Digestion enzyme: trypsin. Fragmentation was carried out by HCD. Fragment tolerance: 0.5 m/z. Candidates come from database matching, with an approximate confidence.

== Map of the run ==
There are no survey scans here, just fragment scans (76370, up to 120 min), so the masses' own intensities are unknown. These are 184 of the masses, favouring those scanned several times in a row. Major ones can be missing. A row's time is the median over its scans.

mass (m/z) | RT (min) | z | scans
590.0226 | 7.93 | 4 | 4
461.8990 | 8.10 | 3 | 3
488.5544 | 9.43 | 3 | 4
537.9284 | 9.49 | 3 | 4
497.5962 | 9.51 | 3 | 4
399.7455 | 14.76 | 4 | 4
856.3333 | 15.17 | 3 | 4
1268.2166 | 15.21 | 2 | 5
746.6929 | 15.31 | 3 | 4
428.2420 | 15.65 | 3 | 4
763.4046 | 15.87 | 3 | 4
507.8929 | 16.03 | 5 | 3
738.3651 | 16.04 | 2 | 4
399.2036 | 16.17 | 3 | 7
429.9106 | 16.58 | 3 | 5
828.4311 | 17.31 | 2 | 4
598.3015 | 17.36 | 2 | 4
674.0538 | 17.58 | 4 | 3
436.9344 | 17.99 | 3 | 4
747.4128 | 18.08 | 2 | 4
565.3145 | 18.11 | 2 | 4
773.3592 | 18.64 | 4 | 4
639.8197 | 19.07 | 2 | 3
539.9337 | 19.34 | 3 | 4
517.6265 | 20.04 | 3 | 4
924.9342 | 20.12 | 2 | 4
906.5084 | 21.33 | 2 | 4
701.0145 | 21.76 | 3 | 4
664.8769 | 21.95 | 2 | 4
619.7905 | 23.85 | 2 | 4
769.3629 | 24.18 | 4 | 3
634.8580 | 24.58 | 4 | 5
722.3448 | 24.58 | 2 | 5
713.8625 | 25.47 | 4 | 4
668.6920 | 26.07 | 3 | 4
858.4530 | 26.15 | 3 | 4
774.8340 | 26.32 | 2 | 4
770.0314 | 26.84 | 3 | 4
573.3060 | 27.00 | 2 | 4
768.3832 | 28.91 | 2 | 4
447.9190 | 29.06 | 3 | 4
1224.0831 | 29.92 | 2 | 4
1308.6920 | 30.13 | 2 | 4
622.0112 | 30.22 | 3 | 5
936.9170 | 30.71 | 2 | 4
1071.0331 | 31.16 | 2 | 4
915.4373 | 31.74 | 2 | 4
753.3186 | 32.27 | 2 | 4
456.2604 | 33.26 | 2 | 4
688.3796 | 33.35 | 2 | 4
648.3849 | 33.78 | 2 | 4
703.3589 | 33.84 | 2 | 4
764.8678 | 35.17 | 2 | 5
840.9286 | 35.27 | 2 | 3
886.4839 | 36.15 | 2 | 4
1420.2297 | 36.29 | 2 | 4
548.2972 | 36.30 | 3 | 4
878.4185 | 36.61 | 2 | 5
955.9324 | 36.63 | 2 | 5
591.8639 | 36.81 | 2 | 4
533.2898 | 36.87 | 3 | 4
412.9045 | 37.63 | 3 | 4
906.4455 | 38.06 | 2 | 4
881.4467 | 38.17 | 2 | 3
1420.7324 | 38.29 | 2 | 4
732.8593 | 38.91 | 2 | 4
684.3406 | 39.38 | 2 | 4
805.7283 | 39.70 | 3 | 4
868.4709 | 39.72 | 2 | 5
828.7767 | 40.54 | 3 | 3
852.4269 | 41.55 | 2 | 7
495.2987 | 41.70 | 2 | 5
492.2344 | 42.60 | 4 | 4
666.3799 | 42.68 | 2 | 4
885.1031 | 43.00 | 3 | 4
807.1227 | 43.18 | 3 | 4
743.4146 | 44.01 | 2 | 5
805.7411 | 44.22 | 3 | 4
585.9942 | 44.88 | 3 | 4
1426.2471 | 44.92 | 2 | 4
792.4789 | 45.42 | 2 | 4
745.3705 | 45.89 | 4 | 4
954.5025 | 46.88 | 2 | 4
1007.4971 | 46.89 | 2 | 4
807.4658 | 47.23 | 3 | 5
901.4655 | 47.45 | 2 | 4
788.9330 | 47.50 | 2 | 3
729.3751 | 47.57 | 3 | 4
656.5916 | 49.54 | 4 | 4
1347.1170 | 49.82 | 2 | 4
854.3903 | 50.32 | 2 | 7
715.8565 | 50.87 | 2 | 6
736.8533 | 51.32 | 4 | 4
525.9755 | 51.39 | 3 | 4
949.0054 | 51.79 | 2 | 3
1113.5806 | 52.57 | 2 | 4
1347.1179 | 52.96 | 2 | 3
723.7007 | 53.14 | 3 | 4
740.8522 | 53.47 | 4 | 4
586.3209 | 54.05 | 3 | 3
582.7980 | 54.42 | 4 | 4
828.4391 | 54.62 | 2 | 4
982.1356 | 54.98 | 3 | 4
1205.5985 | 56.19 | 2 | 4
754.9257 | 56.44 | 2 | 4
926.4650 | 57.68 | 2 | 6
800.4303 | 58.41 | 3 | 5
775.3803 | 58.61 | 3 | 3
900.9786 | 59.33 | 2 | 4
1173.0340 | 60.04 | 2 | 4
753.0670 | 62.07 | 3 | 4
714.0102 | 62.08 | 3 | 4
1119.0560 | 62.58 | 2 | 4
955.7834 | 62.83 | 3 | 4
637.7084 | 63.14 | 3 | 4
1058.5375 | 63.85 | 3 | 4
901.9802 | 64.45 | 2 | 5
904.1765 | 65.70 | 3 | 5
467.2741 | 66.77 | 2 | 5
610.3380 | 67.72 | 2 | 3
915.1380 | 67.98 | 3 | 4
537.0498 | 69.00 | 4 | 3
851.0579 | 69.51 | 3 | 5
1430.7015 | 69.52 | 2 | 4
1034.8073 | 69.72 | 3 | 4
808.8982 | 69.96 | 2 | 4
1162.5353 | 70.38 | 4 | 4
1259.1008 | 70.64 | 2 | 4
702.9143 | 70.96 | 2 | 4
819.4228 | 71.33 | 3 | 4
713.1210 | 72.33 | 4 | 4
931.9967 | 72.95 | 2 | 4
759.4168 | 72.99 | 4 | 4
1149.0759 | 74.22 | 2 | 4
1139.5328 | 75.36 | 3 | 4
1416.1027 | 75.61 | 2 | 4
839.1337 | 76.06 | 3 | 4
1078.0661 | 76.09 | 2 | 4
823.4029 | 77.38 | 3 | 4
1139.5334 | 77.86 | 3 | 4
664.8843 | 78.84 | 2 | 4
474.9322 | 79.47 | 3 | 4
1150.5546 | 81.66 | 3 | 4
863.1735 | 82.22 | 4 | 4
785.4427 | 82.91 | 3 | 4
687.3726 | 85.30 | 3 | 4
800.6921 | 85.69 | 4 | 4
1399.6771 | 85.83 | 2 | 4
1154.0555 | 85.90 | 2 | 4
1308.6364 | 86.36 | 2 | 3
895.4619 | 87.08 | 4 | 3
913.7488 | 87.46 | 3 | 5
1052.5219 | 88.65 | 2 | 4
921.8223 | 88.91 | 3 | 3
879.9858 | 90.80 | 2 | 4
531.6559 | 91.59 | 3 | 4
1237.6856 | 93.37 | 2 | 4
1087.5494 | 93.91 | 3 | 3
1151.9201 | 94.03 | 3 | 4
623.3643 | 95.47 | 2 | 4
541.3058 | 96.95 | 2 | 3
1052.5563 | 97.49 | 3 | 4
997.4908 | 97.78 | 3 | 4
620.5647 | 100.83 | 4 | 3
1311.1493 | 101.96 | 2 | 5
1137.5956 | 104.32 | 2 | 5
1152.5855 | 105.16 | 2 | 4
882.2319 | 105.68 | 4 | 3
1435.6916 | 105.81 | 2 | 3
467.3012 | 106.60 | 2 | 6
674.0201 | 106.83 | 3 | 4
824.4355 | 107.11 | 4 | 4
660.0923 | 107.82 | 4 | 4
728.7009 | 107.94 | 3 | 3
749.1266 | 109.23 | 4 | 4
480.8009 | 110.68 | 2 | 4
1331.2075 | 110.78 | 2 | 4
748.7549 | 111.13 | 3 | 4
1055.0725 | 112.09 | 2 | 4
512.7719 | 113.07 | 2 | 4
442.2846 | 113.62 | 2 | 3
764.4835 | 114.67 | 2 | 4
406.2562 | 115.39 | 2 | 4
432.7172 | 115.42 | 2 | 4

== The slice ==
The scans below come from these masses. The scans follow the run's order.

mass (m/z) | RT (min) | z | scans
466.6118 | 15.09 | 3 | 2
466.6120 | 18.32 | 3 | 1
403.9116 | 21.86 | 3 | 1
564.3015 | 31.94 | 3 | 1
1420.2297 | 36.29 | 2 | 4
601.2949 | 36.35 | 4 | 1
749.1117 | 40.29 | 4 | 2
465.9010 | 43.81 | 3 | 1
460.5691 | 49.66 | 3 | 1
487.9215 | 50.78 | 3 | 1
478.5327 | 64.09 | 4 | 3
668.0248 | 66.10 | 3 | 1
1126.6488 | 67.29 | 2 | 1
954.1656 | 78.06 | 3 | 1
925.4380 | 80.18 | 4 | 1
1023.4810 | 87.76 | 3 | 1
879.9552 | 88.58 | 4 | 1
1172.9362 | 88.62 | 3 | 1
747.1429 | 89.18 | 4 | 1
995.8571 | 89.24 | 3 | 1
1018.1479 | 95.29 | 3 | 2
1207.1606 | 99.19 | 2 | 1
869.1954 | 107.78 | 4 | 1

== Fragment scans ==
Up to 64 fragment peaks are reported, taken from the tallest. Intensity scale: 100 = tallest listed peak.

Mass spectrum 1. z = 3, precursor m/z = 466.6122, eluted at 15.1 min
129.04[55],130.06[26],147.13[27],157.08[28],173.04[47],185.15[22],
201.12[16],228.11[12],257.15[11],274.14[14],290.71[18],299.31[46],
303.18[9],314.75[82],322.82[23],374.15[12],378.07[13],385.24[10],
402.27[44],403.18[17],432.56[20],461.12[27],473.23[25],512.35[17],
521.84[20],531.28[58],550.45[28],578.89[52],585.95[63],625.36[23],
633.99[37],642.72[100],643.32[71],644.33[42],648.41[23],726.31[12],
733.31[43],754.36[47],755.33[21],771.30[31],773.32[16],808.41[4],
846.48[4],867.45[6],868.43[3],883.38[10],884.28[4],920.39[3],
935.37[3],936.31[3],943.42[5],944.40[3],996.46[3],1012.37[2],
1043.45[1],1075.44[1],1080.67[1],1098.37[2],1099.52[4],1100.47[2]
Annotation: 642.72 y11(2+), 585.95 y10(2+), 531.28 y4, 129.04 y1-H2O, 754.36 b7, 299.31 b3, 402.27 y3, 633.99 y11-H2O(2+), 550.45 y9(2+), 147.13 y1, 625.36 b6, 322.82 y5(2+), 755.33 b7 iso1, 403.18 y3 iso1, 512.35 b5, 773.32 y6, 378.07 b7(2+) or y6-H2O(2+), 228.11 b2, 257.15 b5(2+) or y4-H2O(2+), 385.24 y3-NH3, 303.18 y2, 867.45 b8, 943.42 y8, 1099.52 y9, 868.43 b8 iso1, 996.46 b9, 944.40 y8 iso1, 1100.47 y9 iso1
Peptide: LNARGIELEVRK 99%

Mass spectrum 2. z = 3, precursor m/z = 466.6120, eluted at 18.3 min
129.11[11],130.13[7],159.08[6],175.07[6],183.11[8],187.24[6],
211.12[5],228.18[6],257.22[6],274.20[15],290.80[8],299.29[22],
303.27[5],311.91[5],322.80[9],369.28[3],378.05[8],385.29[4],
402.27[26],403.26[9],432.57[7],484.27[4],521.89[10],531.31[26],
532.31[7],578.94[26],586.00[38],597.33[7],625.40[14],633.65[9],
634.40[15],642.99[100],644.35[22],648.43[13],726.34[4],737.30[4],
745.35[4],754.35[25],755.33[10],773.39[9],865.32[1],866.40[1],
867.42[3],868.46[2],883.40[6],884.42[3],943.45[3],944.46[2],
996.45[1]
The same precursor as scan 1, but 3 min later. Recurring here: scan 1's y2, y3, y4, y5(2+), y6, y8, y10(2+) and y11(2+).
Annotation: 642.99 y11(2+), 586.00 y10(2+), 531.31 y4, 402.27 y3, 754.35 b7, 644.35 y5, 299.29 b3, 625.40 b6, 129.11 y1-H2O, 755.33 b7 iso1, 403.26 y3 iso1, 773.39 y6, 322.80 y5(2+), 532.31 y4 iso1, 211.12 b2-NH3, 303.27 y2, 385.29 y3-NH3, 484.27 a5, 867.42 b8, 943.45 y8, 944.46 y8 iso1, 868.46 b8 iso1, 996.45 b9
Peptide: LNARGIELEVRK 99%

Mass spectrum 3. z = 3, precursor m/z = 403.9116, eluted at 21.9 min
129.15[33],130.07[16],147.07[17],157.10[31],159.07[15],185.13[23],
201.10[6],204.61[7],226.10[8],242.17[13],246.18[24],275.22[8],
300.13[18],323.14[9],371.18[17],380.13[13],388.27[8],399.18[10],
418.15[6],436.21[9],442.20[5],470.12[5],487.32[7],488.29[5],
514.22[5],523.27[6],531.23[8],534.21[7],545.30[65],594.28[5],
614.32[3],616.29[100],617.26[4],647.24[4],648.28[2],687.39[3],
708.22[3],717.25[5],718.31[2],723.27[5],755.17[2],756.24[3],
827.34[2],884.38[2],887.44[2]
Annotation: 616.29 y5, 129.15 y1-H2O, 300.13 y5-NH3(2+) or y5-H2O(2+), 147.07 y1, 436.21 b4, 323.14 b3, 275.22 y2, 388.27 y3, 487.32 y4, 418.15 b4-H2O, 523.27 b5, 594.28 b6, 723.27 b7, 617.26 y5 iso1, 687.39 y6, 887.44 y8
Peptide: PPQISAEVLKK 99%

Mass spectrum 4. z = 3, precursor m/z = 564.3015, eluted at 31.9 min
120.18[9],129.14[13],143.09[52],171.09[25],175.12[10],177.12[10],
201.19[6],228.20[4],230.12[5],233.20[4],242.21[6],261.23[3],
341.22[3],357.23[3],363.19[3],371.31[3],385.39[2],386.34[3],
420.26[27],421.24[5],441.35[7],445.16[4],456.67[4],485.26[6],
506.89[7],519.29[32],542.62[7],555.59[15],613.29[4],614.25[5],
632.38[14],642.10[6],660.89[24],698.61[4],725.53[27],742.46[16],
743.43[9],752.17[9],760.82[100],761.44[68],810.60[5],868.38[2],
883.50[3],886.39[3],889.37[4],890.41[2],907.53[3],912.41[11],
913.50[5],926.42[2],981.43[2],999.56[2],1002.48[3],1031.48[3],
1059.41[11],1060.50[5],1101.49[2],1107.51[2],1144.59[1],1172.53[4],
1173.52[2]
Annotation: 760.82 y14(2+), 143.09 a2, 519.29 y5, 725.53 y13(2+), 420.26 y4, 171.09 b2, 660.89 y12(2+), 632.38 y6, 912.41 b9, 1059.41 b10, 175.12 y1, 120.18 immonium F, 752.17 y14-H2O(2+), 242.21 b3, 810.60 y15(2+), 421.24 y4 iso1, 1060.50 b10 iso1, 913.50 b9 iso1, 456.67 b9(2+), 1172.53 b11, 363.19 y3, 371.31 b4, 907.53 y8, 1107.51 y10, 1173.52 b11 iso1
Peptide: AVAEGRAEQFLVGTSR 99%

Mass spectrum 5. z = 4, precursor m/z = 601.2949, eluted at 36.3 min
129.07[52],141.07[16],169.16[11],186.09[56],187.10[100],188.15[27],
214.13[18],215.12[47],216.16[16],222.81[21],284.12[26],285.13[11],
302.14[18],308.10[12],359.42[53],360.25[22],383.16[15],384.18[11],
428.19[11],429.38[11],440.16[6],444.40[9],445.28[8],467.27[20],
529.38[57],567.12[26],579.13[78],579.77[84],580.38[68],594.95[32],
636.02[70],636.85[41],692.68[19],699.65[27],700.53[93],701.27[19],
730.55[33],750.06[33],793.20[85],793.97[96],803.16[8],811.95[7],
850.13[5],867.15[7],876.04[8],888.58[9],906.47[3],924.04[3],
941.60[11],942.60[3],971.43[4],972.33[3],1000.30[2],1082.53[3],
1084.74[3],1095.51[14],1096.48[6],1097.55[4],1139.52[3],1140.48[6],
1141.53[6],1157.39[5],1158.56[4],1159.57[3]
Annotation: -
Peptide: no confident match

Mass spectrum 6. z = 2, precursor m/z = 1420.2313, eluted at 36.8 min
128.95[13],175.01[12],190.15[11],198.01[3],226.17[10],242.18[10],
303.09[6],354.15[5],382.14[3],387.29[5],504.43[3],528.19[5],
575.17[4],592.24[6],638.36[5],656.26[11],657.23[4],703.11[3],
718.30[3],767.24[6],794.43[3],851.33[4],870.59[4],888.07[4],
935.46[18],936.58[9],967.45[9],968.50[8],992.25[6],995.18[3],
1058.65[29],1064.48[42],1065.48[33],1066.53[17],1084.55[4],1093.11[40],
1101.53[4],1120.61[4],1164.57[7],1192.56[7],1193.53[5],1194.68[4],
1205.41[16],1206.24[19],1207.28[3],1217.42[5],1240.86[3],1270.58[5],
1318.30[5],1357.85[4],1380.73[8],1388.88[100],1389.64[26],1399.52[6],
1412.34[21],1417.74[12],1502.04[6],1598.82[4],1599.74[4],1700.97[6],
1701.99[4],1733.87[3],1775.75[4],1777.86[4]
Annotation: 1064.48 y10, 1065.48 y10 iso1, 1205.41 y22(2+), 1417.74 y13, 175.01 y1, 190.15 b1, 656.26 b5, 967.45 y9, 1192.56 y11, 303.09 b2, 1193.53 y11 iso1, 528.19 b4, 638.36 b5-H2O, 870.59 y8, 1775.75 b15, 657.23 b5 iso1, 1733.87 y16
Peptide: [+42.0106]-M[+15.9949]LKPQPPQQTSQPQQPPPTQQAVAR 99%

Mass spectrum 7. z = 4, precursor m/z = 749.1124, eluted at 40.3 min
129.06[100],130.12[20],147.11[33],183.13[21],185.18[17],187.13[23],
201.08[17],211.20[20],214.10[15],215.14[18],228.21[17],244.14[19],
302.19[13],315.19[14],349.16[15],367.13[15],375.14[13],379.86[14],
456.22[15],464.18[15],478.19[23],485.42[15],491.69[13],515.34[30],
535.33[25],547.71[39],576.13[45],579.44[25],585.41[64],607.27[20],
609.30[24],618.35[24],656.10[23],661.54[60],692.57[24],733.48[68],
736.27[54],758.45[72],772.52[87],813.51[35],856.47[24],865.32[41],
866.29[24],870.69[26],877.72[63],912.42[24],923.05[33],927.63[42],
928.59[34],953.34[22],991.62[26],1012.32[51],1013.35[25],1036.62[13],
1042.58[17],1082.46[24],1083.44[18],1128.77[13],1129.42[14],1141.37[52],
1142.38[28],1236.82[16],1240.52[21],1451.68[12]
Annotation: 129.06 y1-H2O, 772.52 b14(2+), 585.41 b16(3+), 877.72 b16(2+), 736.27 y6, 1141.37 y9, 1012.32 y8, 865.32 y7, 147.11 y1, 923.05 y24(3+), 515.34 b14(3+), 1142.38 y9 iso1, 991.62 b18(2+) or y17-H2O(2+), 1013.35 y8 iso1, 609.30 b5, 866.29 y7 iso1, 618.35 b17(3+), 478.19 y4, 1240.52 y10, 607.27 y5, 211.20 b2-NH3, 244.14 y2-H2O, 228.21 b2, 1236.82 y22(2+), 349.16 y3, 1129.42 b20(2+), 491.69 b13(3+), 375.14 b3, 1128.77 y20(2+)
Peptide: KVFFSEGAQANRHAPLVEFEEEESDK 99%

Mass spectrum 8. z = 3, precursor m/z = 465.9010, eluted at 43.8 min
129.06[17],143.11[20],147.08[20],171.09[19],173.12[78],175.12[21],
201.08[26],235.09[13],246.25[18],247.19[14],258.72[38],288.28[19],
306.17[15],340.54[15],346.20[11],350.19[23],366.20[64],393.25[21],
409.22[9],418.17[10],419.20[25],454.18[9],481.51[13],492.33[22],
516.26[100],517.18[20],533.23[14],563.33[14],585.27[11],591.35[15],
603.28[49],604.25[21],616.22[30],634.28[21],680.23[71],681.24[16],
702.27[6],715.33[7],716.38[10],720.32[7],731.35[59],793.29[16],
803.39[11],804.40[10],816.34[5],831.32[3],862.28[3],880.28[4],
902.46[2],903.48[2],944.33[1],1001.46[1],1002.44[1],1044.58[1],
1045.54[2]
Annotation: 516.26 y4, 680.23 b5, 603.28 y5, 258.72 y4(2+), 419.20 y3, 604.25 y5 iso1, 175.12 y1, 517.18 y4 iso1, 681.24 b5 iso1, 793.29 b6, 340.54 b5(2+), 306.17 y2, 585.27 y5-H2O, 716.38 y6, 418.17 b3, 880.28 b7, 862.28 b7-H2O, 831.32 y7
Peptide: M[+15.9949]RNFDLSPLMR 99%

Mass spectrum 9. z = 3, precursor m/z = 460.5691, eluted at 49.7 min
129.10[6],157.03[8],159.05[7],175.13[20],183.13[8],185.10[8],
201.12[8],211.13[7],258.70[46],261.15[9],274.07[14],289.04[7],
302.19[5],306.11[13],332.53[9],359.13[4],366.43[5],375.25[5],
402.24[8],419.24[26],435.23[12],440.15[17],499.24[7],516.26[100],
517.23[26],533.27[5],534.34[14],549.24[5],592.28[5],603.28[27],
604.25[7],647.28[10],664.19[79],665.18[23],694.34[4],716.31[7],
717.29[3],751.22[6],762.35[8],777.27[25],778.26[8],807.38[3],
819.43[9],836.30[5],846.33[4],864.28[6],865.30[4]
Relative to scan 8, this peptide measures about 16.00 Da lighter. The peaks in common include scan 8's y1, y2, y3, y4, y4(2+) and y6. Moved by the same mass, divided by the ion's charge: scan 8's b5 to 664.19, b5(2+) to 332.53, b6 to 777.27, b7 to 864.28.
Annotation: 516.26 y4, 664.19 b5, 258.70 y4(2+), 603.28 y5 or b10(2+), 517.23 y4 iso1, 419.24 y3, 777.27 b6, 665.18 b5 iso1, 175.13 y1, 306.11 y2, 332.53 b5(2+), 157.03 y1-H2O, 778.26 b6 iso1, 716.31 y6, 499.24 y4-NH3, 864.28 b7, 549.24 b4, 302.19 y5(2+), 846.33 b7-H2O, 865.30 b7 iso1, 717.29 y6 iso1
Peptide: MRNFDLSPLMR 99%

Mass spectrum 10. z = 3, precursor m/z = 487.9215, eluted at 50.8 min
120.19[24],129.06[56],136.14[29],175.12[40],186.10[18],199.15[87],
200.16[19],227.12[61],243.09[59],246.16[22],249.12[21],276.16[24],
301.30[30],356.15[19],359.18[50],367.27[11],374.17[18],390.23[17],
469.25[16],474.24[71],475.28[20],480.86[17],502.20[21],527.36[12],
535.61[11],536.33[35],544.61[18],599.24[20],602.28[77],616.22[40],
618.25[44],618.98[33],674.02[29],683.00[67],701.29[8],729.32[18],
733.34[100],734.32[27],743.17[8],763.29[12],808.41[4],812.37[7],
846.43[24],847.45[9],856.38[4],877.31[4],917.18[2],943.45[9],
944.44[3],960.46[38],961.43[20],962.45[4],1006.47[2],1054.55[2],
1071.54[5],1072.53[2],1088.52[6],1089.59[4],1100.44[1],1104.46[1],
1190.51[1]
Annotation: 733.34 y6, 602.28 y10(2+) or y5-NH3, 474.24 a5, 175.12 y1, 960.46 y8, 301.30 b6(2+), 734.32 y6 iso1, 246.16 y2, 502.20 b5, 961.43 y8 iso1, 356.15 b4-H2O or b7-H2O(2+), 544.61 y9(2+), 729.32 b7, 374.17 b4, 480.86 y8(2+), 367.27 y6(2+), 943.45 y8-NH3, 701.29 a7, 1088.52 y9, 1071.54 y9-NH3, 1089.59 y9 iso1, 944.44 y8-NH3 iso1, 1072.53 y9-NH3 iso1
Peptide: TSANQVQNIIM[+15.9949]AR 98%

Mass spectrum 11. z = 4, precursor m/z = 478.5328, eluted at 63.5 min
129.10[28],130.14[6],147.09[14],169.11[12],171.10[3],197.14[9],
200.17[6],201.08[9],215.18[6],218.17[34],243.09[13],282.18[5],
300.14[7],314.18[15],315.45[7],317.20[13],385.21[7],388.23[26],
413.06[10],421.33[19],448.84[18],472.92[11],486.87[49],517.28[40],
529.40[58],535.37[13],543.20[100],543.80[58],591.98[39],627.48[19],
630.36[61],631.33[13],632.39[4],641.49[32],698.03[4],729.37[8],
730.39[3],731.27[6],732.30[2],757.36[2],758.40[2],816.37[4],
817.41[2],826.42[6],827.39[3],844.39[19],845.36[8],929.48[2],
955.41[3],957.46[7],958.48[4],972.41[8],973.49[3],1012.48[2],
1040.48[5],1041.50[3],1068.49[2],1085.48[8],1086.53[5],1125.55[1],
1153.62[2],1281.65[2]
Annotation: 543.20 b9(2+), 630.36 y6, 486.87 b8(2+), 517.28 y5, 591.98 b10(2+), 218.17 y2, 641.49 b11(2+), 129.10 y1-H2O, 388.23 y4, 421.33 b7(2+), 147.09 y1, 317.20 y3, 631.33 y6 iso1, 201.08 y2-NH3, 1085.48 b9, 972.41 b8, 729.37 y7, 300.14 y3-NH3, 200.17 y2-H2O, 1086.53 b9 iso1, 698.03 b12(2+), 973.49 b8 iso1, 730.39 y7 iso1, 1281.65 b11
Peptide: KISNIREMLPVLEAVAK 99%

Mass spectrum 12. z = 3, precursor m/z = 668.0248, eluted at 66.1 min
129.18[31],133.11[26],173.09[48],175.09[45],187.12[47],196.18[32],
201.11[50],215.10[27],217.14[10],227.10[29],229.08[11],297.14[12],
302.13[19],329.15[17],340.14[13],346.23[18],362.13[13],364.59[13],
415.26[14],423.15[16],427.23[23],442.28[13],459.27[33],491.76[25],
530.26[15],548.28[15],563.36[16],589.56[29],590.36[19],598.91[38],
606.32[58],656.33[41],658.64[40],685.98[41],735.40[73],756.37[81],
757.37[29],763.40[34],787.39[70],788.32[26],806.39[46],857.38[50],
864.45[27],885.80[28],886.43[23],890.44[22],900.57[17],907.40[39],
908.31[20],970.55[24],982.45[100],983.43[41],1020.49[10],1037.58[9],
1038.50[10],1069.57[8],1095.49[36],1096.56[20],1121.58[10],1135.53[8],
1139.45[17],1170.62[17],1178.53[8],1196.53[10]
Annotation: 982.45 b8, 756.37 b6, 735.40 y5, 606.32 y4, 201.11 a2, 806.39 y6, 175.09 y1, 983.43 b8 iso1, 907.40 y7, 598.91 b10(2+), 1095.49 b9, 763.40 b13-H2O(2+), 459.27 y3, 757.37 b6 iso1, 491.76 b8(2+), 427.23 b7(2+), 890.44 y7-NH3, 908.31 y7 iso1, 1096.56 b9 iso1, 346.23 y2, 329.15 y2-NH3, 548.28 b9(2+), 442.28 y3-NH3, 340.14 b3-H2O, 229.08 b2, 1196.53 b10, 1020.49 y8, 1178.53 b10-H2O
Peptide: VEERELPELTAEFIK[+43.0058]R 90%

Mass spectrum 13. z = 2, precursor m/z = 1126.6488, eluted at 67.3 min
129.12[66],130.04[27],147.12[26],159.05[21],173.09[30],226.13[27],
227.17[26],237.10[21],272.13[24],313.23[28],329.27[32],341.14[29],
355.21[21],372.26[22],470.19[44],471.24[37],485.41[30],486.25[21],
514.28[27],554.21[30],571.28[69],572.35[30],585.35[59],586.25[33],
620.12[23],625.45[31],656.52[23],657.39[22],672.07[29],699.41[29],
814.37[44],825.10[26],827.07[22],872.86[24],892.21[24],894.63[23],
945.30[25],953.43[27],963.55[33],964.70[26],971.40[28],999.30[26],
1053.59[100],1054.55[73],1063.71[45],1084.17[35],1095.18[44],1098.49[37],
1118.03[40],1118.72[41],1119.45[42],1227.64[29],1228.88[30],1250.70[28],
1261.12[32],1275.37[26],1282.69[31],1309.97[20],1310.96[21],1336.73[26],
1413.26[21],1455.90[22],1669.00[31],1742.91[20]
Annotation: 1053.59 b21(2+) or y21-H2O(2+), 571.28 y5, 129.12 y1-H2O, 585.35 b5, 470.19 b4, 1118.03 p-H2O(2+), 572.35 y5 iso1, 554.21 y5-NH3, 699.41 y6, 971.40 y9, 953.43 y9-H2O, 147.12 y1, 892.21 y18(2+), 656.52 b6, 355.21 b3
Peptide: KLLDN[+0.9840]AAADLAAISGQKPLITK 75% or something unlisted 25%

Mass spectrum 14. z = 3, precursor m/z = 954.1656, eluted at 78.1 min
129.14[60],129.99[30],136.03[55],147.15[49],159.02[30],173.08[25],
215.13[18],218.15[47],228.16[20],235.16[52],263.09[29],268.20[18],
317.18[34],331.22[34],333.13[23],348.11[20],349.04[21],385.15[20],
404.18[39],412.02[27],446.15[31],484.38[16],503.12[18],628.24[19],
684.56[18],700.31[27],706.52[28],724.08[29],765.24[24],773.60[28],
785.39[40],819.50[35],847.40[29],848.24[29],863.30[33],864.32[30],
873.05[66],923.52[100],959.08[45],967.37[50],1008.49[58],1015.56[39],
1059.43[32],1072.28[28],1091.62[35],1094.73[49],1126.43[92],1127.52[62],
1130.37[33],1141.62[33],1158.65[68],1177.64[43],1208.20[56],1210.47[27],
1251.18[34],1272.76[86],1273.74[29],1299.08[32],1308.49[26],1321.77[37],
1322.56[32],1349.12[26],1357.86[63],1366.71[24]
Annotation: -
Peptide: none found

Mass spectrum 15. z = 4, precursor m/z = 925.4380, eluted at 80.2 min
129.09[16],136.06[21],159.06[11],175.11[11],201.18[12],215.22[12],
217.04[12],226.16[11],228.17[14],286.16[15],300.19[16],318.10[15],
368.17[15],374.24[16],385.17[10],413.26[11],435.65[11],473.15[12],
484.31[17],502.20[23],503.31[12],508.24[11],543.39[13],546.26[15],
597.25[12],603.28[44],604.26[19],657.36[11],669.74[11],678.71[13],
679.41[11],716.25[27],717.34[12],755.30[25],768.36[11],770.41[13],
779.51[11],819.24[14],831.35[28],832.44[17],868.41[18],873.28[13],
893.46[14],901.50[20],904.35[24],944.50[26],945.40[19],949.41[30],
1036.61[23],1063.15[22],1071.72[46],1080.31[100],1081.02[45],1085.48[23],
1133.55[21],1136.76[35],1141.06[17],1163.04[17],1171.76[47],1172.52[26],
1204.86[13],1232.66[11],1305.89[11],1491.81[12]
Annotation: 1171.76 b22(2+) or y35(3+), 1071.72 y23(2+), 603.28 y7, 1136.76 y24(2+), 949.41 b18(2+), 831.35 y9, 716.25 y8, 944.50 y10, 1036.61 y22(2+), 1085.48 b10, 901.50 y19(2+), 604.26 y7 iso1, 945.40 y10 iso1, 832.44 y9 iso1, 374.24 y4, 300.19 b3, 286.16 y3-NH3, 546.26 y6, 543.39 b10(2+), 717.34 y8 iso1, 175.11 y1, 657.36 b12(2+), 679.41 y15(2+), 159.06 a2
Peptide: ADLMDRLQAALDNEAGGRPAM[+15.9949]EPGN[+0.9840]GSLDLGGDAAGR 55% or ADLMDRLQAALDNEAGGRPAM[+15.9949]EPGNGSLDLGGDAAGR at M+1 40%

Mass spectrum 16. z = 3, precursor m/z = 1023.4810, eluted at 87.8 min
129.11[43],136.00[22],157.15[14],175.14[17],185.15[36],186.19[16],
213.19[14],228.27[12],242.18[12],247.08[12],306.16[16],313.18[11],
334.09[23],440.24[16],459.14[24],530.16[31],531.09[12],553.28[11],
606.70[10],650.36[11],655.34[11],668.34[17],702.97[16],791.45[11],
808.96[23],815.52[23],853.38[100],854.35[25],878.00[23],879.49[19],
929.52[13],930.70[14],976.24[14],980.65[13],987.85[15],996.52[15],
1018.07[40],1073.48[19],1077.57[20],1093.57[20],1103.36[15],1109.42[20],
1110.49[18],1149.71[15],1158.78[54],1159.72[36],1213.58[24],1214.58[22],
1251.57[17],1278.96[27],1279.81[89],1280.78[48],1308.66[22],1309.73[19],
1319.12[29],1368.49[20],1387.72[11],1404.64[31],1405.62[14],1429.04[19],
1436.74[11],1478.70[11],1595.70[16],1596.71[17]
Annotation: 185.15 a2, 815.52 b14-H2O(2+), 136.00 immonium Y, 1308.66 y12, 1429.04 y25(2+), 1309.73 y12 iso1, 668.34 y5, 1251.57 y11, 175.14 y1, 440.24 y3, 996.52 y8, 157.15 y1-H2O, 213.19 b2, 650.36 y5-H2O, 553.28 y4
Peptide: IVDDMFETM[+15.9949]YAEEGIGLAATQVDIHQR 65% or IVDDM[+15.9949]FETMYAEEGIGLAATQVDIHQR 25%

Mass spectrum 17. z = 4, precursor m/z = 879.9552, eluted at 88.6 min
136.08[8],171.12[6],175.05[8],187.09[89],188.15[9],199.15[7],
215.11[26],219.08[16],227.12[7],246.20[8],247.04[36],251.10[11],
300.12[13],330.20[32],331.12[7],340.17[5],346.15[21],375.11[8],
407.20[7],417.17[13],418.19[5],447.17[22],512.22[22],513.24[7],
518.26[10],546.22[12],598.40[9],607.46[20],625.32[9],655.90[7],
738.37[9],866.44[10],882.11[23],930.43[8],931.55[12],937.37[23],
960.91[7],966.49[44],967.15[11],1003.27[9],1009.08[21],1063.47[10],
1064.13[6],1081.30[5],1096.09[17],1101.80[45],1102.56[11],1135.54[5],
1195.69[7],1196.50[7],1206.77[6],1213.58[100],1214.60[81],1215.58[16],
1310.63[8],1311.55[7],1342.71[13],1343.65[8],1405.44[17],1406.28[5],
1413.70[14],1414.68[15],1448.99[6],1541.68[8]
Annotation: 187.09 a2, 1101.80 y28(3+), 966.49 y25(3+), 330.20 b3, 215.11 b2, 882.11 y15(2+), 937.37 y24(3+), 512.22 y4, 1009.08 y26(3+), 607.46 y5-H2O, 1405.44 y24(2+), 866.44 y7, 1063.47 y27(3+) or y9-H2O, 625.32 y5, 738.37 y6, 598.40 y10(2+), 246.20 y2, 136.08 immonium Y, 375.11 y3, 175.05 y1, 1310.63 y11, 1311.55 y11 iso1, 513.24 y4 iso1, 1195.69 y10, 655.90 y11(2+), 1448.99 y25(2+)
Peptide: TLDYQSPLTTTRYTLPELLDNSQQLIHEAR 99%

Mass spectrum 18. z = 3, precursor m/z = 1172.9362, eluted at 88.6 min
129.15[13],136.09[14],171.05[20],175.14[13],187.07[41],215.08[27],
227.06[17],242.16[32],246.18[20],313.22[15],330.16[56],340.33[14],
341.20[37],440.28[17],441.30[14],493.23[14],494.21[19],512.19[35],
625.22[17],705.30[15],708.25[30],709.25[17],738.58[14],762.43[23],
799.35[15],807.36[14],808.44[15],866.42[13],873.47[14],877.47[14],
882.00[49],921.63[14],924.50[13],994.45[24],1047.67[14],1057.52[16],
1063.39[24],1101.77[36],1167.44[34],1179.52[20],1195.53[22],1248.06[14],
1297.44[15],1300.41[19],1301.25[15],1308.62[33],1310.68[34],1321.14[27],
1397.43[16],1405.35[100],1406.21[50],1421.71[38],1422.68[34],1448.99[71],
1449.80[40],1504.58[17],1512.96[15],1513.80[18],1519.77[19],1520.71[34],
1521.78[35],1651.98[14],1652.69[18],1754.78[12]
Same neutral mass as scan 17, in a different charge state and at about the same time. The peaks in common include that scan's y5, y7, y10, y11, y15(2+), y24(2+), y25(2+) and y28(3+).
Annotation: 1405.35 y24(2+), 1448.99 y25(2+), 330.16 b3, 882.00 y15(2+), 187.07 a2, 1101.77 y28(3+), 512.19 y4, 1310.68 y11, 708.25 b6, 215.08 b2, 994.45 y8, 1063.39 y27(3+) or y9-H2O, 1195.53 y10, 246.18 y2, 1300.41 y22(2+), 494.21 y4-H2O, 1519.77 y13-NH3, 709.25 b6 iso1, 625.22 y5, 1512.96 y26(2+), 313.22 y5(2+), 1651.98 y28(2+), 1047.67 b18(2+), 136.09 immonium Y, 493.23 b4, 175.14 y1, 866.42 y7, 1754.78 b15
Peptide: TLDYQSPLTTTRYTLPELLDNSQQLIHEAR 99%

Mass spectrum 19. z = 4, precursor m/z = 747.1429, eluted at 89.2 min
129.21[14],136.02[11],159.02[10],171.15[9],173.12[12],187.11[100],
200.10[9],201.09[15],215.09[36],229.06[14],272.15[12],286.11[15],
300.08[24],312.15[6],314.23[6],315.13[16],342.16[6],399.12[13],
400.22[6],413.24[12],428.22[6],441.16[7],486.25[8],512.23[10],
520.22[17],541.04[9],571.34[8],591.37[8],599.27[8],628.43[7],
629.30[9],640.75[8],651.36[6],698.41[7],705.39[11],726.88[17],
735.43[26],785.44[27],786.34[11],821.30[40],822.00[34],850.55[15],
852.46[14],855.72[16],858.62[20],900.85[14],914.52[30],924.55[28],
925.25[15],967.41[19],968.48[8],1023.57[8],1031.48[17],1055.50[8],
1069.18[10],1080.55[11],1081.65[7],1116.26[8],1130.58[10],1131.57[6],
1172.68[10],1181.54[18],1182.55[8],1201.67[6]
Annotation: 187.11 a2, 215.09 b2, 924.55 y25(3+), 967.41 y8, 1181.54 y10, 726.88 y13(2+), 520.22 y4, 286.11 b3, 900.85 y24(3+), 852.46 y7, 136.02 immonium Y, 705.39 y6, 1080.55 y9, 1172.68 y21(2+), 640.75 y11(2+), 968.48 y8 iso1, 1182.55 y10 iso1, 1116.26 y20(2+), 591.37 y10(2+), 1081.65 y9 iso1, 698.41 y12(2+)
Peptide: TLAQDILGKTEVTYGDVTLDFGKPFEK 99%

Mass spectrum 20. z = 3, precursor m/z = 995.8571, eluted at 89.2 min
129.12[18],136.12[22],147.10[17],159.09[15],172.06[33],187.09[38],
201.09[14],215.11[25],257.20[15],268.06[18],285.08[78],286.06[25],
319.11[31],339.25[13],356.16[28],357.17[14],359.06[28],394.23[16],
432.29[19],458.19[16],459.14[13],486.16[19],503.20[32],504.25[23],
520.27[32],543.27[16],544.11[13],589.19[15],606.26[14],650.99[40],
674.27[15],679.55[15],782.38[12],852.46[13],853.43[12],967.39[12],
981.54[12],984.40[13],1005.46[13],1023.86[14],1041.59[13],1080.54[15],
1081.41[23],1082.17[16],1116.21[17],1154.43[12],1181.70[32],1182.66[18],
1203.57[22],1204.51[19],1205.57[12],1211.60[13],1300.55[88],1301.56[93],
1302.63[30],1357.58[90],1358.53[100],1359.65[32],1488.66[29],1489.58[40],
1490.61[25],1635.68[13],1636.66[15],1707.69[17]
The same neutral mass as scan 19, at another charge and at about the same time. Recurring here: scan 19's b2, y4, y7, y8, y9, y10 and y20(2+).
Annotation: 187.09 a2, 503.20 y4-NH3, 1181.70 y10, 520.27 y4, 215.11 b2, 136.12 immonium Y, 268.06 b3-H2O, 1182.66 y10 iso1, 129.12 y1-H2O, 1116.21 y20(2+), 147.10 y1, 1080.54 y9, 606.26 y16(3+), 1023.86 y18(2+), 1041.59 b10, 852.46 y7, 782.38 y21(3+), 967.39 y8
Peptide: TLAQDILGKTEVTYGDVTLDFGKPFEK 90%

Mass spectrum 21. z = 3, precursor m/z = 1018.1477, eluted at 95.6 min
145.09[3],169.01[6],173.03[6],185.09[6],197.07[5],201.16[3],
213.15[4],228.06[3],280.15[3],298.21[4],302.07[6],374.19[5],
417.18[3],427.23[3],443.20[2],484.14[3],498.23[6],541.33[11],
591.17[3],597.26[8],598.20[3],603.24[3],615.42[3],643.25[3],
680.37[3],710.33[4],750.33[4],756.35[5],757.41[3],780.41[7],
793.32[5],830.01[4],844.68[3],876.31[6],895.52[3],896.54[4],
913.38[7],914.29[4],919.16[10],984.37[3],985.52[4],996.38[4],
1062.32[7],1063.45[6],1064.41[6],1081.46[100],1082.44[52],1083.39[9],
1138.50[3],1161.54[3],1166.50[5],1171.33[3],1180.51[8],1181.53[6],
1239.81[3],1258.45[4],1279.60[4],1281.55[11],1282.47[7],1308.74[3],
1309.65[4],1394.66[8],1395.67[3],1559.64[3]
Annotation: 597.26 y17-H2O(3+), 1064.41 b9-H2O, 185.09 a2, 1166.50 y21(2+), 213.15 b2, 996.38 y8, 1308.74 y12, 1138.50 y10, 895.52 y7, 443.20 b4
Peptide: IVDDMFETMYAEEGIGLAATQVDIHQR 90%

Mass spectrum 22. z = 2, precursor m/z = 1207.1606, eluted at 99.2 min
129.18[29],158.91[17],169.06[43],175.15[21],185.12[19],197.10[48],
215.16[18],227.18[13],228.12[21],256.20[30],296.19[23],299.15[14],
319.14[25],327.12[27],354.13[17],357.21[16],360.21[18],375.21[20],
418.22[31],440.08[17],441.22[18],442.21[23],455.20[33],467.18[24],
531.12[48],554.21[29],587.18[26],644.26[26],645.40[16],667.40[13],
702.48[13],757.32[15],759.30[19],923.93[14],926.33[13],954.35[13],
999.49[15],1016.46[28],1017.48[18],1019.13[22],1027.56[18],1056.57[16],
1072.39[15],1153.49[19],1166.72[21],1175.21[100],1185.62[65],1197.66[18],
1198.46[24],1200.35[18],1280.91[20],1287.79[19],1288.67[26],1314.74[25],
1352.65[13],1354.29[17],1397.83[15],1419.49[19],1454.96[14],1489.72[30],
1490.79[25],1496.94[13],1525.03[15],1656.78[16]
Annotation: 531.12 b4, 418.22 b3, 129.18 y1-H2O, 1016.46 y10, 644.26 b5, 587.18 y5, 1314.74 y13, 319.14 b2, 442.21 y4-NH3, 228.12 y2-H2O, 759.30 y7, 1153.49 b10-NH3, 360.21 y3, 441.22 y4-H2O, 1027.56 b19(2+), 1017.48 y10 iso1, 1656.78 y16, 1397.83 b12, 999.49 y10-NH3, 757.32 b6, 702.48 y6
Peptide: [+43.0058]-M[+15.9949]QVILLDKVANLGSLGDQVNVK 80% or something unlisted 20%

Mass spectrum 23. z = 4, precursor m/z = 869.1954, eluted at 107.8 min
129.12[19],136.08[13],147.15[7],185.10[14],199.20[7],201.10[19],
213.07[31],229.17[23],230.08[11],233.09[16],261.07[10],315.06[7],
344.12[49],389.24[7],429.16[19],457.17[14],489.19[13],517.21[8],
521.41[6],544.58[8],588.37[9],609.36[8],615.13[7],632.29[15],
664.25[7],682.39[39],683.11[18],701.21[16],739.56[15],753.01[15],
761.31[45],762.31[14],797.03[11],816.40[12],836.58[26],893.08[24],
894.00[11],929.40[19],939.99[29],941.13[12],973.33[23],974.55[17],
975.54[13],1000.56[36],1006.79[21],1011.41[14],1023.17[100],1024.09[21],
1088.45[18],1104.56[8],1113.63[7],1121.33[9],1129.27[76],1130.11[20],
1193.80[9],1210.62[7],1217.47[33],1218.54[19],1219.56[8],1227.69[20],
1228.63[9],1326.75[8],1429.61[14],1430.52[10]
Annotation: 1023.17 y18(2+), 1129.27 y20(2+), 344.12 b3, 682.39 b6, 1000.56 y9, 1217.47 b10, 836.58 y15(2+), 893.08 y16(2+) or b15-H2O(2+), 229.17 b2, 1006.79 y26(3+), 1227.69 y11, 929.40 y8, 129.12 y1-H2O, 429.16 a4, 1218.54 b10 iso1, 201.10 a2, 1088.45 b9, 753.01 y20(3+), 457.17 b4, 1429.61 b12, 136.08 immonium Y, 816.40 y7, 1430.52 b12 iso1, 1228.63 y11 iso1, 1193.80 y21(2+), 588.37 y5, 1326.75 y12, 517.21 y4, 609.36 b10(2+), 147.15 y1, 389.24 y3, 1113.63 y10, 1210.62 y11-NH3
Peptide: LDDLPKDYQEPDPYLDETVNIALDLAKLEK 99%

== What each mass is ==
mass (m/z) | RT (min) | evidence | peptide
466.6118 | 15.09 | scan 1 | LNARGIELEVRK
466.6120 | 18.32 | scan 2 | LNARGIELEVRK
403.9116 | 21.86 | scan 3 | PPQISAEVLKK
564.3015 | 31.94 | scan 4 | AVAEGRAEQFLVGTSR
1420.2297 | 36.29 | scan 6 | [+42.0106]-M[+15.9949]LKPQPPQQTSQPQQPPPTQQAVAR
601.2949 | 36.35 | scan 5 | unknown
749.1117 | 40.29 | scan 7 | KVFFSEGAQANRHAPLVEFEEEESDK
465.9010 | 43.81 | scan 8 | M[+15.9949]RNFDLSPLMR
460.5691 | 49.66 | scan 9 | MRNFDLSPLMR
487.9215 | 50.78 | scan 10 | TSANQVQNIIM[+15.9949]AR
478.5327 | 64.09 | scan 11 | KISNIREMLPVLEAVAK
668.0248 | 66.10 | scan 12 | VEERELPELTAEFIK[+43.0058]R
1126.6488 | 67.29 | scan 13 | KLLDN[+0.9840]AAADLAAISGQKPLITK (uncertain)
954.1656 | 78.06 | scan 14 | unknown
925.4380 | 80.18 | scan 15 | ADLMDRLQAALDNEAGGRPAM[+15.9949]EPGN[+0.9840]GSLDLGGDAAGR (modification uncertain)
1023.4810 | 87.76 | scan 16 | IVDDMFETM[+15.9949]YAEEGIGLAATQVDIHQR (site uncertain)
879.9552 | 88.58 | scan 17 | TLDYQSPLTTTRYTLPELLDNSQQLIHEAR
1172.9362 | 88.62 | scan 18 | TLDYQSPLTTTRYTLPELLDNSQQLIHEAR
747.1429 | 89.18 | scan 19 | TLAQDILGKTEVTYGDVTLDFGKPFEK
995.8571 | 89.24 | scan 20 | TLAQDILGKTEVTYGDVTLDFGKPFEK
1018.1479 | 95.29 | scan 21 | IVDDMFETMYAEEGIGLAATQVDIHQR
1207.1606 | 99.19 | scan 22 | [+43.0058]-M[+15.9949]QVILLDKVANLGSLGDQVNVK (uncertain)
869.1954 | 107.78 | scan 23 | LDDLPKDYQEPDPYLDETVNIALDLAKLEK